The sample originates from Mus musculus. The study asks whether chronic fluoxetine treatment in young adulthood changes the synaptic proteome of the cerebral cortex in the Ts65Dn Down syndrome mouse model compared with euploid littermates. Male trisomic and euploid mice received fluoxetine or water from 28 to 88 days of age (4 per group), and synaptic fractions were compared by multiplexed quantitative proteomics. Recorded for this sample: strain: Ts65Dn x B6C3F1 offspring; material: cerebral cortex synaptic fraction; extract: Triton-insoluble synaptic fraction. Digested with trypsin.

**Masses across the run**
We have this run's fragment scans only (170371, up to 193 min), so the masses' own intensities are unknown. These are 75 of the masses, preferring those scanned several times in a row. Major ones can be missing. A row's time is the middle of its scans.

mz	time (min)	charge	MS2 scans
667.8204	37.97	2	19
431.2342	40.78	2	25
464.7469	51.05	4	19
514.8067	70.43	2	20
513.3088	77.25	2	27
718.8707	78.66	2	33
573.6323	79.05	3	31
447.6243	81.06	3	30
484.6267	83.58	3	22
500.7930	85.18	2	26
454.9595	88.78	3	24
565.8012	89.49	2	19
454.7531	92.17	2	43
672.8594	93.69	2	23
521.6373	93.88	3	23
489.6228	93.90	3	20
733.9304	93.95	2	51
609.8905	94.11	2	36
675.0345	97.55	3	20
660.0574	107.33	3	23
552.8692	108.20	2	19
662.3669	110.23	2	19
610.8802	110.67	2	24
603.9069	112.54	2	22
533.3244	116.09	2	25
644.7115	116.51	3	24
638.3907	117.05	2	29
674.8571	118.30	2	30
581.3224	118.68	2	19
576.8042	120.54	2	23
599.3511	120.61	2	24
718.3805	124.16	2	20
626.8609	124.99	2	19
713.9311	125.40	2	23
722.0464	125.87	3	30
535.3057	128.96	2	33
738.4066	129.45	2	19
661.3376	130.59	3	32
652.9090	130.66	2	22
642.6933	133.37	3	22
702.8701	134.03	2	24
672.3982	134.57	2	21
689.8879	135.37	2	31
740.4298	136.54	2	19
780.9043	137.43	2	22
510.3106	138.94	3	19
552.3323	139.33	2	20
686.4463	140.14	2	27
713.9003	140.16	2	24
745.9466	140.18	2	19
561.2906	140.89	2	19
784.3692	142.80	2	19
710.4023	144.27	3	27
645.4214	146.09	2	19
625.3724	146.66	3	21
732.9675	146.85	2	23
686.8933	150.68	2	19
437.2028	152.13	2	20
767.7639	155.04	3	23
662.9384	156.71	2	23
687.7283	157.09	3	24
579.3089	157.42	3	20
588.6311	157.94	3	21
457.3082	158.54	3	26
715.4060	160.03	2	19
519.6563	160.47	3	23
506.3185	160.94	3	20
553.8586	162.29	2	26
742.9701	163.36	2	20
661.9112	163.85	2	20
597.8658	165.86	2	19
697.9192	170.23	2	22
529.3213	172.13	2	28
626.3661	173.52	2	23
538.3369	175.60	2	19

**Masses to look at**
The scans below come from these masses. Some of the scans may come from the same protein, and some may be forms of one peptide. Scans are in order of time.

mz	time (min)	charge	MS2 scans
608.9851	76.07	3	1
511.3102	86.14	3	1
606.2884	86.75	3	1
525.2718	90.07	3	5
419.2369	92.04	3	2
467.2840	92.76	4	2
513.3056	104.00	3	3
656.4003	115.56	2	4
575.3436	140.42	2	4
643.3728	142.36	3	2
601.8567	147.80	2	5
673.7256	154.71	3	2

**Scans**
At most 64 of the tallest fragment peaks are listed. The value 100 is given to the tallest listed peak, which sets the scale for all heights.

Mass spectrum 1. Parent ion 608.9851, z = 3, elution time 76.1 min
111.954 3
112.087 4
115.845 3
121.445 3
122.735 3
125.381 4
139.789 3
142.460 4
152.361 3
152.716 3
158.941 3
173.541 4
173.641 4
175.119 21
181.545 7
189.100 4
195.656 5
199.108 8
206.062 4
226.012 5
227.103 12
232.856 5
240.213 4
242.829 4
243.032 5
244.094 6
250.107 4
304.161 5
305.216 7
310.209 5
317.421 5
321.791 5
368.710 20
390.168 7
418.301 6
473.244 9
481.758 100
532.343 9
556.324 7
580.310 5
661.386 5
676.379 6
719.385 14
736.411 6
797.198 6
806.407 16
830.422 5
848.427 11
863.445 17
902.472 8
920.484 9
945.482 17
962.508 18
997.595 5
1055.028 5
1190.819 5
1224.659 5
Likeliest peptide: [TMTpro]-INESDPEYLRER
Estimated probability: 99%
What each peak is: 112.087 = R-NH3 immonium | 175.119 = y1 | 199.108 = int(PE-CO) | 227.103 = int(PE) | 244.094 = int(NE) | 304.161 = y2 | 305.216 = intact tag | 368.710 = y5 2+ | 390.168 = int(PEY) | 418.301 = b1 | 473.244 = y7-NH3 2+ | 481.758 = y7 2+ | 532.343 = b2 | 556.324 = y4-NH3 | 661.386 = b3 | 719.385 = y5-NH3 | 736.411 = y5 | 848.427 = y6-NH3 | 863.445 = b5 | 945.482 = y7-NH3 | 962.508 = y7

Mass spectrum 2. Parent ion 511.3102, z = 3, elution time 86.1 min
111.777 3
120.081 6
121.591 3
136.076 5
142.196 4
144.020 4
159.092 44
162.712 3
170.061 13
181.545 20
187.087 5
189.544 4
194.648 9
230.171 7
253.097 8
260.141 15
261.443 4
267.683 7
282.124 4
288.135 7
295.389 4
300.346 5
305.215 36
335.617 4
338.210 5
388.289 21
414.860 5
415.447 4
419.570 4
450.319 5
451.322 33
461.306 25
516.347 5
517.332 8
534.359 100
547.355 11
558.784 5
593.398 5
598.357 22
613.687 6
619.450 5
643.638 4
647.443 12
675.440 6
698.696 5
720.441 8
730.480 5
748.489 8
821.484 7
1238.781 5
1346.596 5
Likeliest peptide: TK[TMTpro]ITWM[Oxidation]K[TMTpro]
Estimated probability: 99%
What each peak is: 159.092 = W immonium | 260.141 = int(TW-CO) | 267.683 = b2 2+ | 288.135 = int(TW) | 305.215 = intact tag | 451.322 = y1 | 516.347 = b2-H2O | 517.332 = b2-NH3 | 534.359 = b2 | 598.357 = y2 | 619.450 = a3 | 647.443 = b3 | 720.441 = y3-CH4SO | 730.480 = b4-H2O | 748.489 = b4 | 821.484 = y4-CH4SO

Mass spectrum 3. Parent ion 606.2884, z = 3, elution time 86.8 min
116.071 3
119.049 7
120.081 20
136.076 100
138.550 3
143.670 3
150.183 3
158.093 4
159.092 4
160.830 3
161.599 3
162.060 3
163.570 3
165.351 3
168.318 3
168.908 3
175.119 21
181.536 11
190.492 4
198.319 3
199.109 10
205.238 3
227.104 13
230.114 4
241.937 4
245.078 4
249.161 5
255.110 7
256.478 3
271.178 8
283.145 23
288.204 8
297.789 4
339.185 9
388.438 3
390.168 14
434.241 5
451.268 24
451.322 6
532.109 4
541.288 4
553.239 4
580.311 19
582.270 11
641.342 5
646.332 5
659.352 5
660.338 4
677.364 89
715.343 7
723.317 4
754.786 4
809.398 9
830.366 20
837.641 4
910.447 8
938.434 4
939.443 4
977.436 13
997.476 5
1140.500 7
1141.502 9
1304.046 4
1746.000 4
Likeliest peptide: YFDRINESDPEYLR
Estimated probability: 99%
What each peak is: 120.081 = F immonium | 136.076 = Y immonium | 158.093 = y1-NH3 | 175.119 = y1 | 199.109 = int(PE-CO) | 227.104 = int(PE) | 271.178 = y2-NH3 | 283.145 = a2 | 288.204 = y2 | 339.185 = y5 2+ | 390.168 = int(PEY) | 434.241 = y3-NH3 | 451.268 = y3 | 580.311 = y4 | 582.270 = b4 | 659.352 = y5-H2O | 660.338 = y5-NH3 | 677.364 = y5 | 809.398 = b6 | 910.447 = a7 | 938.434 = b7 | 939.443 = b7 13C | 1140.500 = b9 | 1141.502 = b9 13C

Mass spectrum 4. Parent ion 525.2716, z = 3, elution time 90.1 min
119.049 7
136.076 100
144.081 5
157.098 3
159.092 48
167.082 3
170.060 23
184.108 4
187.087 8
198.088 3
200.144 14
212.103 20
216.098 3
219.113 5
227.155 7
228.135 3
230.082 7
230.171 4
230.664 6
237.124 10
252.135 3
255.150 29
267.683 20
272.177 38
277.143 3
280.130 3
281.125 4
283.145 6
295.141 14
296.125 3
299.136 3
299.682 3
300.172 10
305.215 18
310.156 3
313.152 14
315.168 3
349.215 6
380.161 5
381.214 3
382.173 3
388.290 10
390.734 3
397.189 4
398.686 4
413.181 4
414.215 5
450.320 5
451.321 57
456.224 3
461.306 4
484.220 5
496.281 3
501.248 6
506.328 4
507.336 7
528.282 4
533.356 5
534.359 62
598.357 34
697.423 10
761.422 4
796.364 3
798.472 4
Likeliest peptide: WLNSPNTYM[Oxidation]K[TMTpro]
Estimated probability: 99%
What each peak is: 136.076 = Y immonium | 159.092 = W immonium | 184.108 = int(PN-CO) | 198.088 = int(NT-H2O) | 212.103 = int(PN) | 216.098 = int(NT) | 228.135 = int(LN) | 267.683 = y2-CH4SO 2+ | 272.177 = a2 | 281.125 = int(NSP-H2O) | 295.141 = int(PNT-H2O) | 299.136 = int(NSP) | 299.682 = y2 2+ | 300.172 = b2 | 305.215 = intact tag | 313.152 = int(PNT) | 315.168 = int(LNS) | 349.215 = y3-CH4SO 2+ | 381.214 = y3 2+ | 397.189 = b3-NH3 | 413.181 = int(NSPN) | 414.215 = b3 | 451.321 = y1 | 484.220 = b4-NH3 | 501.248 = b4 | 528.282 = y6-H2O 2+ | 534.359 = y2-CH4SO | 598.357 = y2 | 697.423 = y3-CH4SO | 761.422 = y3 | 796.364 = b7-NH3 | 798.472 = y4-CH4SO

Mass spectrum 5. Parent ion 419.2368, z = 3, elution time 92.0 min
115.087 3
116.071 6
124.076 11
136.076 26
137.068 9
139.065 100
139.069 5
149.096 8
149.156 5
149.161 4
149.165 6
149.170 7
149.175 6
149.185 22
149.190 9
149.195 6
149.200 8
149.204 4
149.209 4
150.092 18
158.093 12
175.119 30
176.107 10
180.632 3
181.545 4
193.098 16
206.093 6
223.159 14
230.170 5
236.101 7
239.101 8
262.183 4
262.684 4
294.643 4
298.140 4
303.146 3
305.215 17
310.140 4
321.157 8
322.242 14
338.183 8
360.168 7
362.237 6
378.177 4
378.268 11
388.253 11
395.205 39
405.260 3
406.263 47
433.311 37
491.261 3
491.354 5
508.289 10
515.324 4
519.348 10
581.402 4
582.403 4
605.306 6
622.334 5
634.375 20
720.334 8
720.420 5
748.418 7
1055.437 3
Likeliest peptide: [TMTpro]-TLDNLGYR
Estimated probability: 99%
What each peak is: 136.076 = Y immonium | 158.093 = y1-NH3 | 175.119 = y1 | 305.215 = intact tag | 321.157 = y2-NH3 | 338.183 = y2 | 378.177 = y3-NH3 | 378.268 = a1 | 395.205 = y3 | 406.263 = b1 | 491.261 = y4-NH3 | 491.354 = a2 | 508.289 = y4 | 519.348 = b2 | 605.306 = y5-NH3 | 622.334 = y5 | 634.375 = b3 | 720.334 = y6-NH3 | 720.420 = a4 | 748.418 = b4

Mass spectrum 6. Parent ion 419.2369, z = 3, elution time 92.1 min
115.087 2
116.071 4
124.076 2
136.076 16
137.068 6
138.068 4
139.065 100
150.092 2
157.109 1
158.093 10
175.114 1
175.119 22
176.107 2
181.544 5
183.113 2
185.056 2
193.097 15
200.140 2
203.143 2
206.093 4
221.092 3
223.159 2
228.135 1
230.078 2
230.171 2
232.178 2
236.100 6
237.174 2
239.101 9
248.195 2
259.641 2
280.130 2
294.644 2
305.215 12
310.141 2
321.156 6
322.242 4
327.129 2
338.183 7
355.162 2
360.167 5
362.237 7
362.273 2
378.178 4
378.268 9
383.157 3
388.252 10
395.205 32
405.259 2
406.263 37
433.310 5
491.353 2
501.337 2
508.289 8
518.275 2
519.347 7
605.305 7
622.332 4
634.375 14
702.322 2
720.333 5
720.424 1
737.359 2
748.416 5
Same precursor as scan 5 and at about the same time. Shared peaks include that scan's b2, b3, b4, y1, y2, y3, y4 and y5.
Likeliest peptide: [TMTpro]-TLDNLGYR
Estimated probability: 99%
What each peak is: 136.076 = Y immonium | 157.109 = y1-H2O | 158.093 = y1-NH3 | 175.119 = y1 | 193.097 = int(GY-CO) | 200.140 = int(NL-CO) | 221.092 = int(GY) | 228.135 = int(NL) | 230.078 = int(DN) | 305.215 = intact tag | 321.156 = y2-NH3 | 338.183 = y2 | 378.178 = y3-NH3 | 378.268 = a1 | 395.205 = y3 | 406.263 = b1 | 491.353 = a2 | 501.337 = b2-H2O | 508.289 = y4 | 519.347 = b2 | 605.305 = y5-NH3 | 622.332 = y5 | 634.375 = b3 | 720.333 = y6-NH3 | 720.424 = a4 | 737.359 = y6 | 748.416 = b4

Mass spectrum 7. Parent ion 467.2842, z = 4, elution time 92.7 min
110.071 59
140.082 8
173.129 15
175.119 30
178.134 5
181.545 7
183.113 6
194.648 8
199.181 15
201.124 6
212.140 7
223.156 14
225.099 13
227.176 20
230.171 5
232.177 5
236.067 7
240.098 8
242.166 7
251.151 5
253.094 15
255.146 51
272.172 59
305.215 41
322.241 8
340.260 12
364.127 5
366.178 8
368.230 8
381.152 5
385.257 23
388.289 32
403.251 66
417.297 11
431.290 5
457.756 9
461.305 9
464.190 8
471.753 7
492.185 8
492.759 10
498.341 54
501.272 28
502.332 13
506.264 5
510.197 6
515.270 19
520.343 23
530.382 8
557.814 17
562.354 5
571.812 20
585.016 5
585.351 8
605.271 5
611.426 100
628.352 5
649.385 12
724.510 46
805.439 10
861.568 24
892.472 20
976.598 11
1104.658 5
Likeliest peptide: ISK[TMTpro]EQDHIIIIPR
Estimated probability: 99%
What each peak is: 110.071 = H immonium | 173.129 = a2 | 175.119 = y1 | 183.113 = b2-H2O | 199.181 = int(II-CO) | 201.124 = b2 | 223.156 = int(HI-CO) | 225.099 = int(DH-CO) | 227.176 = int(II) | 251.151 = int(HI) | 253.094 = int(DH) | 255.146 = y2-NH3 | 272.172 = y2 | 305.215 = intact tag | 340.260 = int(III) | 366.178 = int(DHI) | 368.230 = y3-NH3 | 381.152 = int(QDH) | 385.257 = y3 | 431.290 = y7 2+ | 498.341 = y4 | 502.332 = int(SK[TMTpro]-H2O) | 510.197 = int(EQDH) | 520.343 = int(SK[TMTpro]) | 562.354 = int(K[TMTpro]E) | 571.812 = b7 2+ | 585.016 = y12 3+ | 585.351 = y12 3+ 13C | 611.426 = y5 | 628.352 = b8 2+ | 649.385 = int(SK[TMTpro]E) | 724.510 = y6 | 805.439 = int(K[TMTpro]EQD) | 861.568 = y7 | 976.598 = y8 | 1104.658 = y9

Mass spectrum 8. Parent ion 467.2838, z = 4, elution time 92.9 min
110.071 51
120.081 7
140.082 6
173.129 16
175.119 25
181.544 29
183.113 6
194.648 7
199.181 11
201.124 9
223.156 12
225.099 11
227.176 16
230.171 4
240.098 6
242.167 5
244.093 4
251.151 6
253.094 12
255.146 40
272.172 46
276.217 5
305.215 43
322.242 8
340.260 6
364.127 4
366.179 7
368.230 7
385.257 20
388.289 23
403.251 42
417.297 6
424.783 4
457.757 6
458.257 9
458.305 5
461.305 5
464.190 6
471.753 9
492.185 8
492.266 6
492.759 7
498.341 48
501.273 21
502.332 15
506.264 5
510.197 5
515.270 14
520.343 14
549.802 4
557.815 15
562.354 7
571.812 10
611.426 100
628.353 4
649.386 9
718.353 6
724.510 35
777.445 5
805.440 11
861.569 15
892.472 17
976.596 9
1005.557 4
The same precursor as scan 7 and at about the same time. Recurring here: that scan's y1, y2, y3, y4, y5, y6, y7 and y8.
Likeliest peptide: ISK[TMTpro]EQDHIIIIPR
Estimated probability: 99%
What each peak is: 110.071 = H immonium | 173.129 = a2 | 175.119 = y1 | 183.113 = b2-H2O | 199.181 = int(II-CO) | 201.124 = b2 | 223.156 = int(HI-CO) | 225.099 = int(DH-CO) | 227.176 = int(II) | 244.093 = int(QD) | 251.151 = int(HI) | 253.094 = int(DH) | 255.146 = y2-NH3 | 272.172 = y2 | 305.215 = intact tag | 340.260 = int(III) | 366.179 = int(DHI) | 368.230 = y3-NH3 | 385.257 = y3 | 498.341 = y4 | 502.332 = int(SK[TMTpro]-H2O) | 510.197 = int(EQDH) | 520.343 = int(SK[TMTpro]) | 562.354 = int(K[TMTpro]E) | 571.812 = b7 2+ | 611.426 = y5 | 628.353 = b8 2+ | 649.386 = int(SK[TMTpro]E) | 724.510 = y6 | 777.445 = int(SK[TMTpro]EQ) | 805.440 = int(K[TMTpro]EQD) | 861.569 = y7 | 976.596 = y8 | 1005.557 = b6

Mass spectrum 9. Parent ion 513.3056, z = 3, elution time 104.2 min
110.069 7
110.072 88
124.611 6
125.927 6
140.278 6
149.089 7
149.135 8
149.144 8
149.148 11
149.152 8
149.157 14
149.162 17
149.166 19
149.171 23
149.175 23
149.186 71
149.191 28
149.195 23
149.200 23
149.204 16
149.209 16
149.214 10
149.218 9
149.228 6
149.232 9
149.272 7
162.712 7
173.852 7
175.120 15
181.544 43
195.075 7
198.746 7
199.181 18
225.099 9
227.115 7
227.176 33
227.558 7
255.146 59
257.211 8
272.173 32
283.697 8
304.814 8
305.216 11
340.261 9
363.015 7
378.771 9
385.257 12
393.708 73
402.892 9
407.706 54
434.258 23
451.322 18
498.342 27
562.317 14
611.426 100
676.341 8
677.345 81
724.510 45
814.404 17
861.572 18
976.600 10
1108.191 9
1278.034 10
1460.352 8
Against scan 8, this peptide measures about 328.21 Da lighter. The peaks in common include that scan's y1, y2, y3, y4, y5, y6, y7 and y8. Shifted by that mass, divided by the ion's charge: that scan's b6 to 677.345 (b3 here), b7 2+ to 407.706 (b4 2+ here).
Likeliest peptide: [TMTpro]-EQDHIIIIPR
Estimated probability: 99%
What each peak is: 110.072 = H immonium | 175.120 = y1 | 199.181 = int(II-CO) | 227.176 = int(II) | 255.146 = y2-NH3 | 272.173 = y2 | 305.216 = intact tag | 340.261 = int(III) | 385.257 = y3 | 407.706 = b4 2+ | 434.258 = b1 | 498.342 = y4 | 562.317 = b2 | 611.426 = y5 | 677.345 = b3 | 724.510 = y6 | 814.404 = b4 | 861.572 = y7 | 976.600 = y8

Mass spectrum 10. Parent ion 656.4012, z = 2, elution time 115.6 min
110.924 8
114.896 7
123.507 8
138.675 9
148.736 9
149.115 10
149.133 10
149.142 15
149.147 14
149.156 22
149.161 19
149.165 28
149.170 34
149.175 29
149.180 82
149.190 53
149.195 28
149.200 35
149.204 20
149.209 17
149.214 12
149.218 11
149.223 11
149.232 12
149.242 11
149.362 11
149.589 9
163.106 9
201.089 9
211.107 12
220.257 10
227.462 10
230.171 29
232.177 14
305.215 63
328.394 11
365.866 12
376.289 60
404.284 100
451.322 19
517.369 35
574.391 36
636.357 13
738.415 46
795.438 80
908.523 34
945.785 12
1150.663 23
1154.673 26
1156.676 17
Likeliest peptide: [TMTpro]-VLGPSCK[TMTpro]
Estimated probability: 80%
Close rivals: anything else [20%]
What each peak is: 305.215 = intact tag | 376.289 = a1 | 404.284 = b1 | 451.322 = y1 | 517.369 = b2 | 574.391 = b3 | 738.415 = y4 | 795.438 = y5 | 908.523 = y6

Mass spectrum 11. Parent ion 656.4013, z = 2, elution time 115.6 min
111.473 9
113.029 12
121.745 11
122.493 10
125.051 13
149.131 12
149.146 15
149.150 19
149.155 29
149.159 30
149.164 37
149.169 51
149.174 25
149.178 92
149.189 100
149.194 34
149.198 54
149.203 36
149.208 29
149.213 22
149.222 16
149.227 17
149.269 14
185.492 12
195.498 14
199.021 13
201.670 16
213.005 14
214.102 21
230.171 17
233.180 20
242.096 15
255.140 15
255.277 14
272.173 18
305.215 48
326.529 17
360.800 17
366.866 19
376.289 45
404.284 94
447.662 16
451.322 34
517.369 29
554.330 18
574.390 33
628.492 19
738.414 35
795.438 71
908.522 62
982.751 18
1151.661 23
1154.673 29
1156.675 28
Likeliest peptide: [TMTpro]-VLGPSCK[TMTpro]
Estimated probability: 95%
What each peak is: 305.215 = intact tag | 376.289 = a1 | 404.284 = b1 | 451.322 = y1 | 517.369 = b2 | 554.330 = y2 | 574.390 = b3 | 738.414 = y4 | 795.438 = y5 | 908.522 = y6

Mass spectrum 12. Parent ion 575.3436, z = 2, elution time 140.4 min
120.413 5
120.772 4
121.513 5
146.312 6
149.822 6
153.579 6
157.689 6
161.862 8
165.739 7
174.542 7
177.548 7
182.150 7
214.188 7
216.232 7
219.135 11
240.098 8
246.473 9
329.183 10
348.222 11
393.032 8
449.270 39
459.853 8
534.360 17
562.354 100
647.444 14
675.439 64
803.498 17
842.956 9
Likeliest peptide: [TMTpro]-GSLLQQSL
Estimated probability: 98%
What each peak is: 219.135 = y2 | 329.183 = y3-H2O | 449.270 = b2 | 534.360 = a3 | 562.354 = b3 | 647.444 = a4 | 675.439 = b4 | 803.498 = b5

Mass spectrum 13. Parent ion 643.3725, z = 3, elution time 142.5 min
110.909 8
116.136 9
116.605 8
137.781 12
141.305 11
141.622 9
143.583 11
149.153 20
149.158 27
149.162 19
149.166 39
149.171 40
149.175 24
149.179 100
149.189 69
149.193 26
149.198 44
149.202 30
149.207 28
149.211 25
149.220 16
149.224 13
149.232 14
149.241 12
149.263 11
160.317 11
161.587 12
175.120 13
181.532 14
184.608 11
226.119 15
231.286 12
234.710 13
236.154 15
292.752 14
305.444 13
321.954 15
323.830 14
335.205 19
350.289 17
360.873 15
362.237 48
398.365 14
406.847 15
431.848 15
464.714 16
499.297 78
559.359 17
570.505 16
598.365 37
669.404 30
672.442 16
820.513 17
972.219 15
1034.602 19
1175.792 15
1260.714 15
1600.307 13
Likeliest peptide: [TMTpro]-GHVAPQNTFLGTIIR
Estimated probability: 99%
What each peak is: 175.120 = y1 | 335.205 = b4 2+ | 362.237 = b1 | 499.297 = b2 | 559.359 = y5 | 598.365 = b3 | 669.404 = b4 | 672.442 = y6 | 1034.602 = y9

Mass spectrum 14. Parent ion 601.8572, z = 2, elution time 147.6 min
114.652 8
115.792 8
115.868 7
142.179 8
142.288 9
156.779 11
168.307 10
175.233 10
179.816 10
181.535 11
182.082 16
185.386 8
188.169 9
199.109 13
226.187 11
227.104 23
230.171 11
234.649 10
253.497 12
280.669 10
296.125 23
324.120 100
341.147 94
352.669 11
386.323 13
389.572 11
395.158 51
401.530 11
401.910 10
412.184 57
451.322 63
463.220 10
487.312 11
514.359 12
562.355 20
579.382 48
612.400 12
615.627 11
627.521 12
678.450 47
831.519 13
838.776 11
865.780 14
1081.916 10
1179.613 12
Likeliest peptide: unassigned

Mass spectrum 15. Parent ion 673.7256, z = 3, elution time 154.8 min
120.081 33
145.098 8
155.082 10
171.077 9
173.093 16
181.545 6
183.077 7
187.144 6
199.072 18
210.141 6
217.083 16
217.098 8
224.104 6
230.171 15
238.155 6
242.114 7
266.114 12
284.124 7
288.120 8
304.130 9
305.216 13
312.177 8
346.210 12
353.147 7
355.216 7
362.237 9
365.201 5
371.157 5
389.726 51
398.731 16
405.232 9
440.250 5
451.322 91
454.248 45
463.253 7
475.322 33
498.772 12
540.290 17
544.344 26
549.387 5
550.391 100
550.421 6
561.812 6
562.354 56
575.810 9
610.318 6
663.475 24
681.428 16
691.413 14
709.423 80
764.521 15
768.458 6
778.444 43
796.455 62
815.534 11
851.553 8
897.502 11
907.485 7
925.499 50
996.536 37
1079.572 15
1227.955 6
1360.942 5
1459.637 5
Likeliest peptide: [TMTpro]-GLSFSEATASTLVK[TMTpro]
Estimated probability: 99%
What each peak is: 120.081 = F immonium | 145.098 = int(AT-CO) | 155.082 = int(AT-H2O) | 173.093 = int(AT) | 199.072 = int(SE-H2O) | 217.083 = int(SE) | 288.120 = int(SEA) | 305.216 = intact tag | 362.237 = b1 | 451.322 = y1 | 475.322 = b2 | 544.344 = b3-H2O | 550.391 = y2 | 562.354 = b3 | 663.475 = y3 | 681.428 = a4 | 691.413 = b4-H2O | 709.423 = b4 | 764.521 = y4 | 768.458 = a5 | 778.444 = b5-H2O | 796.455 = b5 | 851.553 = y5 | 897.502 = a6 | 907.485 = b6-H2O | 925.499 = b6 | 996.536 = b7 | 1079.572 = b8-H2O

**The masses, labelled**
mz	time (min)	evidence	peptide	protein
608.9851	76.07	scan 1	[TMTpro]-INESDPEYLRER	Add3
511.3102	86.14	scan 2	TK[TMTpro]ITWM[Oxidation]K[TMTpro]	Add3
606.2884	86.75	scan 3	YFDRINESDPEYLR	Add3
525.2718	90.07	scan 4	WLNSPNTYM[Oxidation]K[TMTpro]	Add3
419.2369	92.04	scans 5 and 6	[TMTpro]-TLDNLGYR	Add3
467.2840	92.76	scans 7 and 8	ISK[TMTpro]EQDHIIIIPR	Add3
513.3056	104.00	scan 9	[TMTpro]-EQDHIIIIPR	Add3
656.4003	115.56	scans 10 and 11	[TMTpro]-VLGPSCK[TMTpro]	Add3
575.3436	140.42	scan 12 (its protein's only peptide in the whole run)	[TMTpro]-GSLLQQSL	Timm23 (rests on one peptide)
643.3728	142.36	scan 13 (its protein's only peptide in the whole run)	[TMTpro]-GHVAPQNTFLGTIIR	Kcnh7 (rests on one peptide)
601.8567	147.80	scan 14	unknown	-
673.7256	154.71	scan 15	[TMTpro]-GLSFSEATASTLVK[TMTpro]	Add3

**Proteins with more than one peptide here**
- Scans 1, 2, 3, 4, 5, 6, 7, 8, 9, 11 and 15: 9 peptides of Gamma-adducin (Add3, Q9QYB5). These scans cover residues 24-39, 165-191, 281-287, 377-384, 439-448 and 464-470 of its 706 residues. Scan 10 may belong here too.